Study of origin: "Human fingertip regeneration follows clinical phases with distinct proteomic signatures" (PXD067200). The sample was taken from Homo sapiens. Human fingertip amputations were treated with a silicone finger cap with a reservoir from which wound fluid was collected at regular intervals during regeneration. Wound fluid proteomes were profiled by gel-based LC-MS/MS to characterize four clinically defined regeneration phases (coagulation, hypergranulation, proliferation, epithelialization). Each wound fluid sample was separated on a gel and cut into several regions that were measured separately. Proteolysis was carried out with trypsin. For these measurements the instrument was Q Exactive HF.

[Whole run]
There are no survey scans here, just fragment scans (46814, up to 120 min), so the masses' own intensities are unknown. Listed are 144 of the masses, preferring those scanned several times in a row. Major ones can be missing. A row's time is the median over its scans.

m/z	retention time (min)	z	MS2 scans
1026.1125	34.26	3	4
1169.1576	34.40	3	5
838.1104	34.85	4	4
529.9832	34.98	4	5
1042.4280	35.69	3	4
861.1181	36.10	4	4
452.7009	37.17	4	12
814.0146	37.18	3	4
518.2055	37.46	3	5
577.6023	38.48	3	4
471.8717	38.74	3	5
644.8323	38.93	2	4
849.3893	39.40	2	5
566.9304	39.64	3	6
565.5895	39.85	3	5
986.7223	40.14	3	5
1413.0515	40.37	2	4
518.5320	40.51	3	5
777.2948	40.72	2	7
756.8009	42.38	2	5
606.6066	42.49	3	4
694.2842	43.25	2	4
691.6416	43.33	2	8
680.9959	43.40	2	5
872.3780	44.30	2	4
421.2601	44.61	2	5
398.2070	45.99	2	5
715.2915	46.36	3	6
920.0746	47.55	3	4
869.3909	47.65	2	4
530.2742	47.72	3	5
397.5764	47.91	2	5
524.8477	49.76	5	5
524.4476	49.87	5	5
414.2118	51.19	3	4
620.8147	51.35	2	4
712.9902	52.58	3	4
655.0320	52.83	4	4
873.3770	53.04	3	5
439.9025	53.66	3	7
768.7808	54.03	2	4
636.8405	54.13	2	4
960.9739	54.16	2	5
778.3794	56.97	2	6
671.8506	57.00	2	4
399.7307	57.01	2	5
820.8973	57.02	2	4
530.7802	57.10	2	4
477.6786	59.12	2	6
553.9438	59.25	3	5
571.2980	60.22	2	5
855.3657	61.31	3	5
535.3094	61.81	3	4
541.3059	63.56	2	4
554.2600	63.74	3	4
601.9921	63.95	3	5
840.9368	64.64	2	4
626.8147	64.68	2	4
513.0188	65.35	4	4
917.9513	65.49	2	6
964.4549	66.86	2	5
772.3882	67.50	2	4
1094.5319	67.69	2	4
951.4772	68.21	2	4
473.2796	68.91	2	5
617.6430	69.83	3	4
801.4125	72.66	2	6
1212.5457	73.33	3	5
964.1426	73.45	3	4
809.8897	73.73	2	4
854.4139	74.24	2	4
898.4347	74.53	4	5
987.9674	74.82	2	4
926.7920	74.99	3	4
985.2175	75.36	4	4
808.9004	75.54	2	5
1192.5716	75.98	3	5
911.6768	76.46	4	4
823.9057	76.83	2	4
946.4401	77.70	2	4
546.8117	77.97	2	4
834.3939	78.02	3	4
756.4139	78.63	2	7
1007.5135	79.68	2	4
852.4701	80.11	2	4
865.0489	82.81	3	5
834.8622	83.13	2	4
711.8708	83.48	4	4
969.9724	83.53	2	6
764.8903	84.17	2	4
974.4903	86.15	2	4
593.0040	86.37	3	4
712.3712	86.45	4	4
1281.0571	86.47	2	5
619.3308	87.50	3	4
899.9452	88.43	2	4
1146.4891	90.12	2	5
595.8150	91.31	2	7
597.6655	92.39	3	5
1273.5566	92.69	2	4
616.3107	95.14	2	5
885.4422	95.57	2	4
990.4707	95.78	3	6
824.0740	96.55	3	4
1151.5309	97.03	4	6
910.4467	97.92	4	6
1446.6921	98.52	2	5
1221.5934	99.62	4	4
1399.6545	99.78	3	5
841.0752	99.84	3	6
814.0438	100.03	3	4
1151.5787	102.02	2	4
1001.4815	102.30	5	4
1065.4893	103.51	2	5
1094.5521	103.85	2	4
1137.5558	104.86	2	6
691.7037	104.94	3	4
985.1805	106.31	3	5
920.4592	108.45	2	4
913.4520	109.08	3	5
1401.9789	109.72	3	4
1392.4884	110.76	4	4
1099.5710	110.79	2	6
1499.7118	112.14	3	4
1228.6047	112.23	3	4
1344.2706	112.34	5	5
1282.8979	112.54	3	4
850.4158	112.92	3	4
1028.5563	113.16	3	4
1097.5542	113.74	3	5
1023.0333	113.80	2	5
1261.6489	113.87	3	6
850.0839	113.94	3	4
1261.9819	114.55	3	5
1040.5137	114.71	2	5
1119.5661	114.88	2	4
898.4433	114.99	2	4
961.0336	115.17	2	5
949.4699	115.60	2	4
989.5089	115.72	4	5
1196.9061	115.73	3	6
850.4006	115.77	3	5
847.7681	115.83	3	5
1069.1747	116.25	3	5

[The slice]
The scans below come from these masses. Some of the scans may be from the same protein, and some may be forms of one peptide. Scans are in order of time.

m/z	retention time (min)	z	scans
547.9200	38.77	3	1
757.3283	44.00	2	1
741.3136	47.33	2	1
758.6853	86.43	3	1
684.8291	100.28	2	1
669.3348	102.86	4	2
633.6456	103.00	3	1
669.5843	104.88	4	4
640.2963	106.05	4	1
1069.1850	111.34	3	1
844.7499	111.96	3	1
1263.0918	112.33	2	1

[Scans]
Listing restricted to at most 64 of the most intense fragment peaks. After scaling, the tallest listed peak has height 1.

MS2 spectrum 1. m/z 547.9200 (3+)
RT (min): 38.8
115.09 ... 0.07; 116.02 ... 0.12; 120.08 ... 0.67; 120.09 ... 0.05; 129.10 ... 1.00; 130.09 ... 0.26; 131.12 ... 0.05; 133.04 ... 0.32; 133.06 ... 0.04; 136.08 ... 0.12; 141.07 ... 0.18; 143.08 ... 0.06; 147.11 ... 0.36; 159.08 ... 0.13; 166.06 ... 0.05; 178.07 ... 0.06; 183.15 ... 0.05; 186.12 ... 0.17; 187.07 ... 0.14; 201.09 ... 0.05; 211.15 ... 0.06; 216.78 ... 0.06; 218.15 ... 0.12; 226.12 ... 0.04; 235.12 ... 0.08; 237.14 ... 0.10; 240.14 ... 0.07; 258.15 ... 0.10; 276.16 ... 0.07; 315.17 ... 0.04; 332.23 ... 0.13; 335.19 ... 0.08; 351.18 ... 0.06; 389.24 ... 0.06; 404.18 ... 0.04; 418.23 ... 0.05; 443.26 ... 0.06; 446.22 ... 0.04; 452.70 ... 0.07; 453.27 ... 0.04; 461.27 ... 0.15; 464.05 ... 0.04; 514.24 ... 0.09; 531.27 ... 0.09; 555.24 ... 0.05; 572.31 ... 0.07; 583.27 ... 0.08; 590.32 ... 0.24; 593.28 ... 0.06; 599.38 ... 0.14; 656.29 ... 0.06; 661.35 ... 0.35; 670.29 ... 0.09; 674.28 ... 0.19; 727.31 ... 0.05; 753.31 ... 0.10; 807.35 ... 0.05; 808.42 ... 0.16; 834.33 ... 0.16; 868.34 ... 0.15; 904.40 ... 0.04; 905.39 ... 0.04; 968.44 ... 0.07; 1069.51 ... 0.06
Best hit: ADDKE(me)TC(cam)FAEEGKK, probability 50%; alternatively ADD(me)KETC(cam)FAEEGKK, probability 20%; alternatively ADDK(me)ETC(cam)FAEEGKK, probability 10%; alternatively AD(me)DKETC(cam)FAEEGKK, probability 10%
The doubt is over which residue is modified.
Protein: Albumin (ALB, P02768)
Assignments (top candidate): y1-H2O+ (129.10) | immonium F (120.08) | y1+ (147.11) | y6+ (661.35) | immonium C(cam) (133.04) | y1-NH3+ (130.09) | y5+ (590.32) | b7+ (834.33) | y7+ (808.42) | y4+ (461.27) | b2+ (187.07) | a2+ (159.08) | y3+ (332.23) | y8+ (968.44) | y5-H2O+ (572.31) | y4-H2O+ (443.26) | y9+ (1069.51) | b6-H2O+ (656.29) | b5-H2O+ (555.24) | int. EGK (315.17)

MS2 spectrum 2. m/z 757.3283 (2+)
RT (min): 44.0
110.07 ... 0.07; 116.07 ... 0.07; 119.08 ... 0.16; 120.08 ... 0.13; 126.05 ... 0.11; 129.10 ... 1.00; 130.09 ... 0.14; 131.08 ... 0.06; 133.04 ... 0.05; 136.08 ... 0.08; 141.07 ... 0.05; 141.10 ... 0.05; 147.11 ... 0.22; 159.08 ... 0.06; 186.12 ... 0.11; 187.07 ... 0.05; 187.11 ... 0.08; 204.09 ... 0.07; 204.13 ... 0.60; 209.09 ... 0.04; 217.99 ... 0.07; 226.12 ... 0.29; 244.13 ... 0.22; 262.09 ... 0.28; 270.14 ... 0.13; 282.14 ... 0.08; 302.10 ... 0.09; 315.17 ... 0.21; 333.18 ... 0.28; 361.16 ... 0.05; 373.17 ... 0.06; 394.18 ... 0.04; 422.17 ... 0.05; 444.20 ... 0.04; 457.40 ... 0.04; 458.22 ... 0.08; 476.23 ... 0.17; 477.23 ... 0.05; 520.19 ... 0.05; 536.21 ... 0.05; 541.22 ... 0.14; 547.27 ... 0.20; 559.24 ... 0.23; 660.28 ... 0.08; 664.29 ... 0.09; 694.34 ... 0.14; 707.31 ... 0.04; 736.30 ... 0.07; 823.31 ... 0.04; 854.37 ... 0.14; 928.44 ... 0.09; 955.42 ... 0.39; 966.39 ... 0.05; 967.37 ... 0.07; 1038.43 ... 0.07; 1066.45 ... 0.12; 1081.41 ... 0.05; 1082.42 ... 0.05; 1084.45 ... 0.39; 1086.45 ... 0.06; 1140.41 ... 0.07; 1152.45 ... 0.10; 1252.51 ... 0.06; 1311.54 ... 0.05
Best hit: ADDKETC(cam)FAE(me)EGK, probability 90%
Protein: Albumin (ALB, P02768)
Assignments: y1-H2O+ (129.10) | y2+ (204.13) | y9+ (1084.45) | y8+ (955.42) | y3+ (333.18) | int. TC(cam) (262.09) | b5+ (559.24) | int. DK (244.13) | y1+ (147.11) | y3-H2O+ (315.17) | y5+ (547.27) | y4+ (476.23) | y1-NH3+ (130.09) | y6+ (694.34) | b5-H2O+ (541.22) | y7+ (854.37) | immonium F (120.08) | y9-H2O+ (1066.45) | y2-H2O+ (186.12) | y11++ (664.29) | b3+ (302.10) | y2-NH3+ (187.11) | y4-H2O+ (458.22) | b6+ (660.28) | b9+ (1038.43) | b8+ (967.37) | a2+ (159.08) | b2+ (187.07) | immonium C(cam) (133.04)

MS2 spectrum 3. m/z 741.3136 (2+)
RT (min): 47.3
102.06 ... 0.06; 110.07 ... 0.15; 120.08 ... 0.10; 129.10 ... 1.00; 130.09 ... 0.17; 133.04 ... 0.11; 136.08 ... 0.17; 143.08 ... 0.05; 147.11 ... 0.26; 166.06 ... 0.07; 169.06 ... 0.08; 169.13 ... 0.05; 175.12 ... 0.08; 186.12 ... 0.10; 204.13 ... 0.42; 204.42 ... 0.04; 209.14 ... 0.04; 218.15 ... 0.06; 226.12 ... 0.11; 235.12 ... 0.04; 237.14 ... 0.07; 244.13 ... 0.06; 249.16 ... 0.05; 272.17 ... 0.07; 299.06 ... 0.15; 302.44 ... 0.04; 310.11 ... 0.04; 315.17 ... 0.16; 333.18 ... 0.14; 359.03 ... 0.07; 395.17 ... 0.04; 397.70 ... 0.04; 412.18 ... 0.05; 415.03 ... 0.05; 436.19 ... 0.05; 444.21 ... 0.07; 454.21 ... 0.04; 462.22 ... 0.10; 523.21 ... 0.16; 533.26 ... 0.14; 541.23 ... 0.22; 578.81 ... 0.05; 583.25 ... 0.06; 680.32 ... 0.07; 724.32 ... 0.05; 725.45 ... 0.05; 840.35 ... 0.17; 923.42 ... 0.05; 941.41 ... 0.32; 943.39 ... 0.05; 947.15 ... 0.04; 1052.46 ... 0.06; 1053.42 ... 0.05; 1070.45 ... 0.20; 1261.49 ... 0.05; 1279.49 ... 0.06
Against scan 2, the neutral mass is about 32.03 Da lighter. Shared peaks include that scan's y1+, y2+ and y3+.
Best hit: AD(-h2o)DKETC(cam)FAEEGK, probability 80%; alternatively ADD(-h2o)KETC(cam)FAEEGK, probability 5%
The doubt is over which residue is modified.
Protein: Albumin (ALB, P02768)
Assignments (top candidate): y1-H2O+ (129.10) | y2+ (204.13) | y8+ (941.41) | y1+ (147.11) | b5+ (541.23) | y9+ (1070.45) | y7+ (840.35) | y1-NH3+ (130.09) | y3-H2O+ (315.17) | b5-H2O+ (523.21) | y3+ (333.18) | y5+ (533.26) | immonium C(cam) (133.04) | y2-H2O+ (186.12) | y4+ (462.22) | immonium F (120.08) | b2+ (169.06) | y4-H2O+ (444.21) | y6+ (680.32) | immonium E (102.06) | int. DK (244.13) | b11-NH3+ (1261.49) | b4+ (412.18) | y9-NH3+ (1053.42)

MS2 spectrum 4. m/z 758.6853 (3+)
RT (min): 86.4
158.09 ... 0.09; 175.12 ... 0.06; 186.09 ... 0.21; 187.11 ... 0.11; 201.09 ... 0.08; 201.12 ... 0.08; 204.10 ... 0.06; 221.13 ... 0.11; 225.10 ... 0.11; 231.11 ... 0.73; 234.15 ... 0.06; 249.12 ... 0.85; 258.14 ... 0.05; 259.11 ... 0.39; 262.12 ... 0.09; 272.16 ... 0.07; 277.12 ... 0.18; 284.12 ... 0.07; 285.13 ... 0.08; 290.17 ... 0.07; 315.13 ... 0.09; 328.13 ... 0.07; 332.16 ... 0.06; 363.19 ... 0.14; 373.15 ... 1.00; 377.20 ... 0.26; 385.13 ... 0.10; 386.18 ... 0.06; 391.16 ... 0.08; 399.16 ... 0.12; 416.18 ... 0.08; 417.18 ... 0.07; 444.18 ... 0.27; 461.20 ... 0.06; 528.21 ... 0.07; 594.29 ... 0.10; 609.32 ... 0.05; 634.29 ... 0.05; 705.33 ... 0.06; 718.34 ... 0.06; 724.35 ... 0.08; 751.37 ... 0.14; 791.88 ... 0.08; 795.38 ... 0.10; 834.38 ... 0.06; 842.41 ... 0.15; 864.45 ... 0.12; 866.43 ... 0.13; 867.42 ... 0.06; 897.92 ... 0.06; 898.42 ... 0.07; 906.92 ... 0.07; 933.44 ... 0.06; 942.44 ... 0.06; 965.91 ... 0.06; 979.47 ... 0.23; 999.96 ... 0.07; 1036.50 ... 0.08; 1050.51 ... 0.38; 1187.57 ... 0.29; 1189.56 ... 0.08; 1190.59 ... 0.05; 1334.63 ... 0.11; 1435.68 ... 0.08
Best hit: EFNAETFTFHADIC(cam)TLSE(me)K, probability 85%
Protein: Albumin (ALB, P02768)
Assignments: b3-H2O+ (373.15) | a2+ (249.12) | b2-H2O+ (259.11) | y9+ (1050.51) | y10+ (1187.57) | b4-H2O+ (444.18) | y3+ (377.20) | y8+ (979.47) | b2+ (277.12) | y14++ (842.41) | y6+ (751.37) | y7+ (864.45) | y11+ (1334.63) | y10++ (594.29) | int. NAE (315.13) | int. FN (262.12) | b3+ (391.16) | int. LS (201.12) | int. FH (285.13) | int. AE (201.09) | y13++ (791.88) | y12+ (1435.68) | y2+ (290.17) | y15++ (906.92) | y15-NH3++ (898.42) | y2-H2O+ (272.16) | y12++ (718.34) | y16++ (942.44) | y16-H2O++ (933.44) | y15-H2O++ (897.92) | int. TFH (386.18)

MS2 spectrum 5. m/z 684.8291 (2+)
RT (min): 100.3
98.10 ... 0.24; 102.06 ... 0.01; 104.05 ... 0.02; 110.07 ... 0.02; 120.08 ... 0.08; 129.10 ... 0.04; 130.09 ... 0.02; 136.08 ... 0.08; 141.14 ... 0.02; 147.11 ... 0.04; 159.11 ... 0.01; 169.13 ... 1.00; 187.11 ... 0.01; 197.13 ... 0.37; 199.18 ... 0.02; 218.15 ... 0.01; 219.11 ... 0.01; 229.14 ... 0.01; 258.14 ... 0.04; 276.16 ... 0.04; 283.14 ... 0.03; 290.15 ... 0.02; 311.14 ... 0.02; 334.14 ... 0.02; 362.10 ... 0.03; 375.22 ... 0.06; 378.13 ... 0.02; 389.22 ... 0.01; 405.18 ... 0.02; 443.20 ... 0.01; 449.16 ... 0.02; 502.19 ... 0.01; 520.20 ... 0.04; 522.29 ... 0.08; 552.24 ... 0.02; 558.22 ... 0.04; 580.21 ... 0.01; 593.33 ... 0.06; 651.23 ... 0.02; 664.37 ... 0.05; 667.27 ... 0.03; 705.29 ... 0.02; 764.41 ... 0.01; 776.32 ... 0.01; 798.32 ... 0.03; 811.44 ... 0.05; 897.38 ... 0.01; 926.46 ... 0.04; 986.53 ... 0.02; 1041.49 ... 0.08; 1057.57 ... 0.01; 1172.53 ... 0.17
Best hit: (+26)-AVMDDFAAFVEK, probability 85%
Protein: Albumin (ALB, P02768)
Assignments: a2+ (169.13) | b2+ (197.13) | y10+ (1172.53) | y9+ (1041.49) | immonium F (120.08) | y4+ (522.29) | y5+ (593.33) | y3+ (375.22) | y7+ (811.44) | y6+ (664.37) | y8+ (926.46) | y2+ (276.16) | y1+ (147.11) | y2-H2O+ (258.14) | b5+ (558.22) | y1-H2O+ (129.10) | int. MDD (362.10) | int. DDFA (449.16) | y1-NH3+ (130.09) | int. FAA (290.15) | immonium M (104.05) | b6+ (705.29) | int. DFAA (405.18) | int. DFA (334.14) | int. DDF (378.13) | int. FA (219.11) | b7+ (776.32) | immonium E (102.06) | int. AAFV (389.22) | b4+ (443.20)

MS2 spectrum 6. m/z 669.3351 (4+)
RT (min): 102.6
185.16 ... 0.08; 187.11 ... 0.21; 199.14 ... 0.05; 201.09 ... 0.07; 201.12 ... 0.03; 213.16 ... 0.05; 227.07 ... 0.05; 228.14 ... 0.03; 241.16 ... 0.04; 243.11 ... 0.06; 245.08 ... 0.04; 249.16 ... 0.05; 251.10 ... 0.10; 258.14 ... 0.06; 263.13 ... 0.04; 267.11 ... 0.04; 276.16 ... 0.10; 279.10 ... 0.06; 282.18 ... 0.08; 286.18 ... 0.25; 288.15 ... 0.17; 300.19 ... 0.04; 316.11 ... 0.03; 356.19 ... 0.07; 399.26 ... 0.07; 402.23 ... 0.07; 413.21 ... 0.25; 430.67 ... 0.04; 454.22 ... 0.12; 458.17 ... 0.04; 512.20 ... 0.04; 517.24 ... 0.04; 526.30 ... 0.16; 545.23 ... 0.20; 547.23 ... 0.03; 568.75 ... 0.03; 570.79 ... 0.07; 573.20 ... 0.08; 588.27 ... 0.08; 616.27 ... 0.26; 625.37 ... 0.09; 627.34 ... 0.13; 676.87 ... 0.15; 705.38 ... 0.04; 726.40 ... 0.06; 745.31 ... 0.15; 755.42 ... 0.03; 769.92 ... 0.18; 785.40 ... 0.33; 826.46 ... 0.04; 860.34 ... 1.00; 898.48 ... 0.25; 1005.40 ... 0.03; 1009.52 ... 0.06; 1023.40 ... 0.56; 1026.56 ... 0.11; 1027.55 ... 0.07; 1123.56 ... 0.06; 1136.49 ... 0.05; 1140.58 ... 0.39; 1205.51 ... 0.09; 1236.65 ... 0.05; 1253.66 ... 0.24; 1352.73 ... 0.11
Best hit: RMPC(cam)AEDYLSVVLNQLC(cam)VLHEK, probability 99%
Protein: Albumin (ALB, P02768)
Assignments: b7+ (860.34) | b8+ (1023.40) | y9+ (1140.58) | y6+ (785.40) | b5+ (616.27) | y7+ (898.48) | y3+ (413.21) | int. SVV (286.18) | y10+ (1253.66) | int. SV (187.11) | b4+ (545.23) | y13++ (769.92) | b2+ (288.15) | y4+ (526.30) | y11++ (676.87) | b6+ (745.31) | y10++ (627.34) | y11+ (1352.73) | int. DY-CO (251.10) | y2+ (276.16) | y5+ (625.37) | b10-H2O+ (1205.51) | int. PC(cam)AED (573.20) | int. VL-CO (185.16) | int. LSV-H2O (282.18) | a5+ (588.27) | int. LSVV (399.26) | int. LNQ (356.19) | y9++ (570.79) | int. AE (201.09) | int. DY (279.10) | y12++ (726.40) | int. NQ (243.11) | y8-NH3+ (1009.52) | y2-H2O+ (258.14) | y9-NH3+ (1123.56) | int. VL (213.16) | b9+ (1136.49) | int. VV (199.14) | y10-NH3+ (1236.65) | int. ED-H2O (227.07) | b7++ (430.67) | b8++ (512.20) | y14++ (826.46) | int. ED (245.08) | int. HE (267.11) | int. LSV (300.19) | a4+ (517.24) | int. PC(cam)AE (458.17) | int. LS (201.12) | int. AED (316.11) | b9++ (568.75) | int. LN (228.14)

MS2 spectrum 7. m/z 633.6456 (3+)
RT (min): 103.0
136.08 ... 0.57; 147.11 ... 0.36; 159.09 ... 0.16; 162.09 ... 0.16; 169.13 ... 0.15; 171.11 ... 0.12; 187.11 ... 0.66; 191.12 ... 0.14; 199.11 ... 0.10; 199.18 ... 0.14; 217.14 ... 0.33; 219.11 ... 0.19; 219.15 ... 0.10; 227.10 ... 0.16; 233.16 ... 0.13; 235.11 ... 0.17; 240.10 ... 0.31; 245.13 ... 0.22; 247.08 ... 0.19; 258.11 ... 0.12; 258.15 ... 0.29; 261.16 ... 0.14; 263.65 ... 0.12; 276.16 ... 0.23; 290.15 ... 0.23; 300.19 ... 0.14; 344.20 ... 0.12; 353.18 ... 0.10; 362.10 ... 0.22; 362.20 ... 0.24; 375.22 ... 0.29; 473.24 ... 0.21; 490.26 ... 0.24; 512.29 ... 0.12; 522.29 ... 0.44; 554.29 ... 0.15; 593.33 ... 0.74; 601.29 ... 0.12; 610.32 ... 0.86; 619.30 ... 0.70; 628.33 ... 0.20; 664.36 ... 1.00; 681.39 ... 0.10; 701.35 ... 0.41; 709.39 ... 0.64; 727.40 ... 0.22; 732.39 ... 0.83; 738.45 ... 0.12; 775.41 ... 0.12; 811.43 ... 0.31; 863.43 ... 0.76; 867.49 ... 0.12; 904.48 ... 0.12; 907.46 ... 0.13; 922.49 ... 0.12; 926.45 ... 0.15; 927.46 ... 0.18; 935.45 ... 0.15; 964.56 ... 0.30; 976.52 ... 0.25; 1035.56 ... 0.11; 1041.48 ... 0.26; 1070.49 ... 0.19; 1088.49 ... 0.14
Relative to scan 5, the neutral mass is about 530.27 Da heavier. Shared peaks include scan 5's y2+, y3+, y4+, y5+, y6+, y7+, y8+ and y9+. Moved by the same mass: scan 5's b2+ to 727.40 (b6+ here), b5+ to 1088.49 (b9+ here).
Best hit: EQLK(cm)AVMDDFAAFVEK, probability 75%
Protein: Albumin (ALB, P02768), if the peptide is right
Assignments: y6+ (664.36) | b5-H2O+ (610.32) | y5+ (593.33) | b6-H2O+ (709.39) | y4+ (522.29) | y1+ (147.11) | b2-H2O+ (240.10) | y7+ (811.43) | y3+ (375.22) | y2-H2O+ (258.15) | y9+ (1041.48) | y2+ (276.16) | int. FAA (290.15) | int. MDD (362.10) | b6+ (727.40) | b5+ (628.33) | int. MD (247.08) | int. FA (219.11) | b9-H2O+ (1070.49) | y8+ M+1 (927.46) | y8+ (926.45) | int. LK(cm) (300.19) | int. FA-CO (191.12) | b9+ (1088.49) | int. AV (171.11) | b2+ (258.11) | b3-H2O+ (353.18)

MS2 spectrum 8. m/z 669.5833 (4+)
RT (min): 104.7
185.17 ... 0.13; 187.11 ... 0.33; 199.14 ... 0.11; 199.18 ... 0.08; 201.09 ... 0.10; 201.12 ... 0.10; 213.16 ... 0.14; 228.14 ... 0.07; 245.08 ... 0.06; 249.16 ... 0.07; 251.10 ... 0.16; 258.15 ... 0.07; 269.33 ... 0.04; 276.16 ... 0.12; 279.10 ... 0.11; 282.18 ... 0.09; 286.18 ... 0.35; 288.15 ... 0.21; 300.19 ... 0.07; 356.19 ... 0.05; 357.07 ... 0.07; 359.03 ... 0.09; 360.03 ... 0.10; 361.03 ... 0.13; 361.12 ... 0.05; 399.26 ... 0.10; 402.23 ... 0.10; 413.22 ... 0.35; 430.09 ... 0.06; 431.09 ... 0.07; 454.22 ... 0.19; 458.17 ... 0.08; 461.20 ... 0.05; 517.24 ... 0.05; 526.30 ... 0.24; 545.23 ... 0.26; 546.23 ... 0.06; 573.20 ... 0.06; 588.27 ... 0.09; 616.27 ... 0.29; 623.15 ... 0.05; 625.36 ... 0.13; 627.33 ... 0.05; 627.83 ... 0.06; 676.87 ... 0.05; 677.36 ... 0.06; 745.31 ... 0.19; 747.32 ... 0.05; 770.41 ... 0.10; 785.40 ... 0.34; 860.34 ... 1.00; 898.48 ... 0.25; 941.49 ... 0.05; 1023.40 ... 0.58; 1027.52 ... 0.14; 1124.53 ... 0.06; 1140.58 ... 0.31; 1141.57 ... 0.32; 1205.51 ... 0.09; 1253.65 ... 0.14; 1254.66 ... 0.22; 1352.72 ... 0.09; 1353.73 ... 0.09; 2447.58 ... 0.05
Relative to scan 6, this peptide measures about 0.99 Da heavier. The peaks in common include that scan's b7+, b8+, y2+, y3+, y4+, y5+, y6+ and y7+. Shifted by that mass, divided by the ion's charge: scan 6's y9+ to 1141.57, y10+ to 1254.66, y10++ to 627.83, y11+ to 1353.73, y11++ to 677.36.
Best hit: RMPC(cam)AEDYLSVVLNQ(deam)LC(cam)VLHEK, probability 90%; alternatively RMPC(cam)AEDYLSVVLN(deam)QLC(cam)VLHEK, probability 10%
The doubt is over which residue is modified.
Protein: Albumin (ALB, P02768)
Assignments (top candidate): b7+ (860.34) | b8+ (1023.40) | int. SVV (286.18) | y3+ (413.22) | y6+ (785.40) | int. SV (187.11) | y9+ (1141.57) | b5+ (616.27) | b4+ (545.23) | y7+ (898.48) | y4+ (526.30) | y10+ (1254.66) | b2+ (288.15) | b6+ (745.31) | int. DY-CO (251.10) | int. VL (213.16) | y8+ (1027.52) | int. VL-CO (185.17) | y5+ (625.36) | y2+ (276.16) | int. VV (199.14) | int. DY (279.10) | int. AE (201.09) | int. LSVV (399.26) | y13++ (770.41) | int. LS (201.12) | b10-H2O+ (1205.51) | int. LSV-H2O (282.18) | a5+ (588.27) | y11+ (1353.73) | int. PC(cam)AE (458.17) | y2-H2O+ (258.15) | int. LN (228.14) | int. LSV (300.19) | y9-NH3+ (1124.53) | y11++ (677.36) | int. PC(cam)AED (573.20) | y10++ (627.83) | int. ED (245.08) | a4+ (517.24) | int. C(cam)AE (361.12)

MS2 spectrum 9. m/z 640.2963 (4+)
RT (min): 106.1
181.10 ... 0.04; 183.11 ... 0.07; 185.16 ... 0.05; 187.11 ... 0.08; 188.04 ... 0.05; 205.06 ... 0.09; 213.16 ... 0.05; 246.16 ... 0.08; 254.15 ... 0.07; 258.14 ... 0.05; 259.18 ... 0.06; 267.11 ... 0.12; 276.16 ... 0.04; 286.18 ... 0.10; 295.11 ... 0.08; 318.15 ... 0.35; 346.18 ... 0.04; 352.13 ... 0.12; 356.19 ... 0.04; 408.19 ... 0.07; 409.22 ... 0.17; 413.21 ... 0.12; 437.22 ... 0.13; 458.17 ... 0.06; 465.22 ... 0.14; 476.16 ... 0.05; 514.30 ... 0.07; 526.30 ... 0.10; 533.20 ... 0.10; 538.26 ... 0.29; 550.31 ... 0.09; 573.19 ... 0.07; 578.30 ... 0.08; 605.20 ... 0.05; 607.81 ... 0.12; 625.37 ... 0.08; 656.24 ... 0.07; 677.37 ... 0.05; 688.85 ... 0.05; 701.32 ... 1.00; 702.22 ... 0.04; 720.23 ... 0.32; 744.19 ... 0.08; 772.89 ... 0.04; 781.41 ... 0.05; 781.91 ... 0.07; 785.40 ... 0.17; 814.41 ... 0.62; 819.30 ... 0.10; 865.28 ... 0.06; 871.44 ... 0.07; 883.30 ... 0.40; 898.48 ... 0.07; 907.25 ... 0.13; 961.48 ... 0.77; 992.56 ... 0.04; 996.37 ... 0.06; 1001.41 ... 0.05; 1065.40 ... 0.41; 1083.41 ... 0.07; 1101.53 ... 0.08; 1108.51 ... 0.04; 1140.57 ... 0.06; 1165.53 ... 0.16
Best hit: unknown

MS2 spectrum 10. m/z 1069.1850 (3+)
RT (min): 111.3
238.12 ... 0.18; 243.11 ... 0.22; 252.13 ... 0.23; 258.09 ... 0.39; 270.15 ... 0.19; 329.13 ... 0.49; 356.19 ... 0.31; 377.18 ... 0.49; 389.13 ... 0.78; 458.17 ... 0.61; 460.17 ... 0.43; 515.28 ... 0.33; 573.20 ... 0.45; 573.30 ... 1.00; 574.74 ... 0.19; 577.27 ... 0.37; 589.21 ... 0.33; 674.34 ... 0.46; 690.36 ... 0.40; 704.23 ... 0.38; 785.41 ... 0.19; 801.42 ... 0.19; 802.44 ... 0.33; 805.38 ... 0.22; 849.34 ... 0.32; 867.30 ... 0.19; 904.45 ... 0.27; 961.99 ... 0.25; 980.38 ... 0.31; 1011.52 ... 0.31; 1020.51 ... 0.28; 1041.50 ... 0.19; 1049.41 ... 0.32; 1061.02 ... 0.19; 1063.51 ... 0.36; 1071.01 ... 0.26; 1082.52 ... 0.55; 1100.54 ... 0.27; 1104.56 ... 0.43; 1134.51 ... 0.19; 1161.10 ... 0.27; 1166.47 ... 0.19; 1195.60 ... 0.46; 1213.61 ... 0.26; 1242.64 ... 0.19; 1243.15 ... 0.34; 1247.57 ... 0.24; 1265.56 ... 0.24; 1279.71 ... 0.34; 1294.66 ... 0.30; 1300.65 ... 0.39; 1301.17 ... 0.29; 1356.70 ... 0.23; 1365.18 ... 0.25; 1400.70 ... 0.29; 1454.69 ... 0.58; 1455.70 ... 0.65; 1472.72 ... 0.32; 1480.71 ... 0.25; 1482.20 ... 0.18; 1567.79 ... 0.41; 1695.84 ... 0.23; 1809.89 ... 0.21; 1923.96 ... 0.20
Best hit: MPC(cam)AEDYLSVVLNQLC(cam)VLH(ox)EKTP(ox)VSDR, probability 40%
Protein: Albumin (ALB, P02768), if the peptide is right
Assignments: b3+ (389.13) | y12-NH3+ (1455.70) | int. PC(cam)AE (458.17) | y12-H2O+ (1454.69) | y9-H2O+ (1082.52) | int. PC(cam)A (329.13) | y3+ (377.18) | y10-H2O+ (1195.60) | int. PC(cam)AED (573.20) | y19-H2O++ (1104.56) | b4+ (460.17) | y13-H2O+ (1567.79) | int. PC(cam) (258.09) | y22-NH3++ (1300.65) | b6+ (704.23) | precursor-NH3+++ (1063.51) | y21-NH3++ (1243.15) | b5+ (589.21) | b9-H2O+ (1049.41) | y12+ (1472.72) | b8+ (980.38) | y17-H2O++ (1011.52) | int. LNQ (356.19) | y11-H2O+ (1294.66) | y24-NH3++ (1400.70) | y20-H2O++ (1161.10) | y9+ (1100.54) | y10+ (1213.61) | y23-NH3++ (1365.18) | y25-NH3++ (1480.71) | y16-H2O++ (961.99) | b11+ (1265.56) | y14-H2O+ (1695.84) | int. NQ (243.11) | y15-H2O+ (1809.89) | y16-NH3+ (1923.96) | y21-H2O++ (1242.64) | b7+ (867.30) | y7-NH3+ (801.42) | b10+ (1166.47)

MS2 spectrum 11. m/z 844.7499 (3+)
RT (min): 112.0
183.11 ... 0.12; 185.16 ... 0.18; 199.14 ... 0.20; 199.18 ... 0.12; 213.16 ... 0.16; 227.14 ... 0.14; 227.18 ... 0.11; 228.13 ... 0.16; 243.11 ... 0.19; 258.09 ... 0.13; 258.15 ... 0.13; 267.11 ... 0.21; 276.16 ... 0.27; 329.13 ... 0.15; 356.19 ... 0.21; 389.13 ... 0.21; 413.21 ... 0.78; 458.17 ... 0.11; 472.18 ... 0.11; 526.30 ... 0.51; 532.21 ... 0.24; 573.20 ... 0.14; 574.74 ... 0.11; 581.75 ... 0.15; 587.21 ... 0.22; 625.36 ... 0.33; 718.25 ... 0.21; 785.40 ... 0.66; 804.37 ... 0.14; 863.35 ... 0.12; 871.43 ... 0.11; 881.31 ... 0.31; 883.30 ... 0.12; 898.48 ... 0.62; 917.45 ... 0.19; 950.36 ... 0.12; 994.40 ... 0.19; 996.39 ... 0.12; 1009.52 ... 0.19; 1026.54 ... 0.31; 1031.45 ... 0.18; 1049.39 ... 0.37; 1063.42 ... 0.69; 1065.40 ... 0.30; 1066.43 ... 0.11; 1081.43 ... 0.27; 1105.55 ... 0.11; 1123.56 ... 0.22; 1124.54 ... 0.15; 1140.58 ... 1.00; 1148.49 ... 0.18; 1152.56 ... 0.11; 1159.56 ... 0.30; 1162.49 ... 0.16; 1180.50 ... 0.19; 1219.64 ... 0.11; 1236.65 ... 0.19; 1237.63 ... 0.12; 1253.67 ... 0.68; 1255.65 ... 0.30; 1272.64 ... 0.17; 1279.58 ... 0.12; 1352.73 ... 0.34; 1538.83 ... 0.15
Compared with scan 6, this peptide measures about 142.08 Da lighter. Recurring here: scan 6's y3+, y4+, y5+, y6+, y7+, y9+, y10+ and y11+. Shifted by that mass: scan 6's b7+ to 718.25 (b6+ here), b8+ to 881.31 (b7+ here), b9+ to 994.40 (b8+ here).
Best hit: MPC(cam)AE(me)DYLSVVLNQLC(cam)VLHEK, probability 60%; alternatively MPC(cam)AED(me)YLSVVLNQLC(cam)VLHEK, probability 30%
The doubt is over which residue is modified.
Protein: Albumin (ALB, P02768)
Assignments (top candidate): y9+ (1140.58) | y3+ (413.21) | b9-H2O+ (1063.42) | y10+ (1253.67) | y6+ (785.40) | y7+ (898.48) | y4+ (526.30) | y11+ (1352.73) | y5+ (625.36) | b7+ (881.31) | y8+ (1026.54) | b9+ (1081.43) | y2+ (276.16) | int. PC(cam)AE(me)D (587.21) | y9-NH3+ (1123.56) | b3+ (389.13) | int. LNQ (356.19) | int. HE (267.11) | b6+ (718.25) | int. VV (199.14) | b8+ (994.40) | b10+ (1180.50) | int. NQ (243.11) | y8-NH3+ (1009.52) | y10-NH3+ (1236.65) | int. VL-CO (185.16) | b10-H2O+ (1162.49) | int. VL (213.16) | int. LN (228.13) | y13+ (1538.83) | int. PC(cam)A (329.13) | y2-H2O+ (258.15) | int. PC(cam) (258.09) | b11+ (1279.58) | y19++ (1152.56) | int. PC(cam)AE(me) (472.18)

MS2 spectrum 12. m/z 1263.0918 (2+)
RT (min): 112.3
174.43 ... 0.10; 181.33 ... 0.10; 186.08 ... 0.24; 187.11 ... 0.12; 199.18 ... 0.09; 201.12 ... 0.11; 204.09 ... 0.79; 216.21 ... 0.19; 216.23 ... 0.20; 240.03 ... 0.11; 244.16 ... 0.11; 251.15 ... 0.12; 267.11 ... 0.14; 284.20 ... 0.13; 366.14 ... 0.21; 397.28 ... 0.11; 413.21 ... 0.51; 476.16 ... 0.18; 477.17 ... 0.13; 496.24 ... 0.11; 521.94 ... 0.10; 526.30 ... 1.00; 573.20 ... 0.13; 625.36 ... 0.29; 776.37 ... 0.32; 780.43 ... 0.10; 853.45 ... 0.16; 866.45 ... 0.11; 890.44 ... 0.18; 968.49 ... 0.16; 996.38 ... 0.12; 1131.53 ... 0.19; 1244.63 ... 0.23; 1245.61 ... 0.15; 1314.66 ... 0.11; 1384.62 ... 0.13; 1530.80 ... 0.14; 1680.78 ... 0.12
Best hit: M(ox)PC(cam)AEDYLSVVLNQLC(triox)VLHEK, probability 35%
Protein: Albumin (ALB, P02768), if the peptide is right
Assignments: y4+ (526.30) | y3+ (413.21) | y6+ (776.37) | y5+ (625.36) | y10+ (1244.63) | y9+ (1131.53) | b4+ (476.16) | int. PC(cam)AED (573.20) | b8+ (996.38)

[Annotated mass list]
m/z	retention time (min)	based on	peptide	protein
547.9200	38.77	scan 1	ADDKE(me)TC(cam)FAEEGKK (site uncertain)	ALB
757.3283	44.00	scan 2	ADDKETC(cam)FAE(me)EGK	ALB
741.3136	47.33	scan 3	AD(-h2o)DKETC(cam)FAEEGK (site uncertain)	ALB
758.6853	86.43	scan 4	EFNAETFTFHADIC(cam)TLSE(me)K	ALB
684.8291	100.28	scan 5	(+26)-AVMDDFAAFVEK	ALB
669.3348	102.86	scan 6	RMPC(cam)AEDYLSVVLNQLC(cam)VLHEK	ALB
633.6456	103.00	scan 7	EQLK(cm)AVMDDFAAFVEK (uncertain)	ALB, if the peptide is right
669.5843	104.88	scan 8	RMPC(cam)AEDYLSVVLNQ(deam)LC(cam)VLHEK (site uncertain)	ALB
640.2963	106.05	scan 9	unassigned	-
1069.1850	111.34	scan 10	MPC(cam)AEDYLSVVLNQLC(cam)VLH(ox)EKTP(ox)VSDR (only a guess)	ALB, if the peptide is right
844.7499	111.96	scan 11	MPC(cam)AE(me)DYLSVVLNQLC(cam)VLHEK (site uncertain)	ALB
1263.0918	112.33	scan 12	M(ox)PC(cam)AEDYLSVVLNQLC(triox)VLHEK (only a guess)	ALB, if the peptide is right

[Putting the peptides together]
- Scans 1, 2, 3, 4, 5, 6, 8 and 11: 6 peptides of Albumin (ALB, P02768). These scans cover residues 469-490, 525-543, 570-581 and 585-598 of its 609 residues. Scans 7, 10 and 12 may belong here too.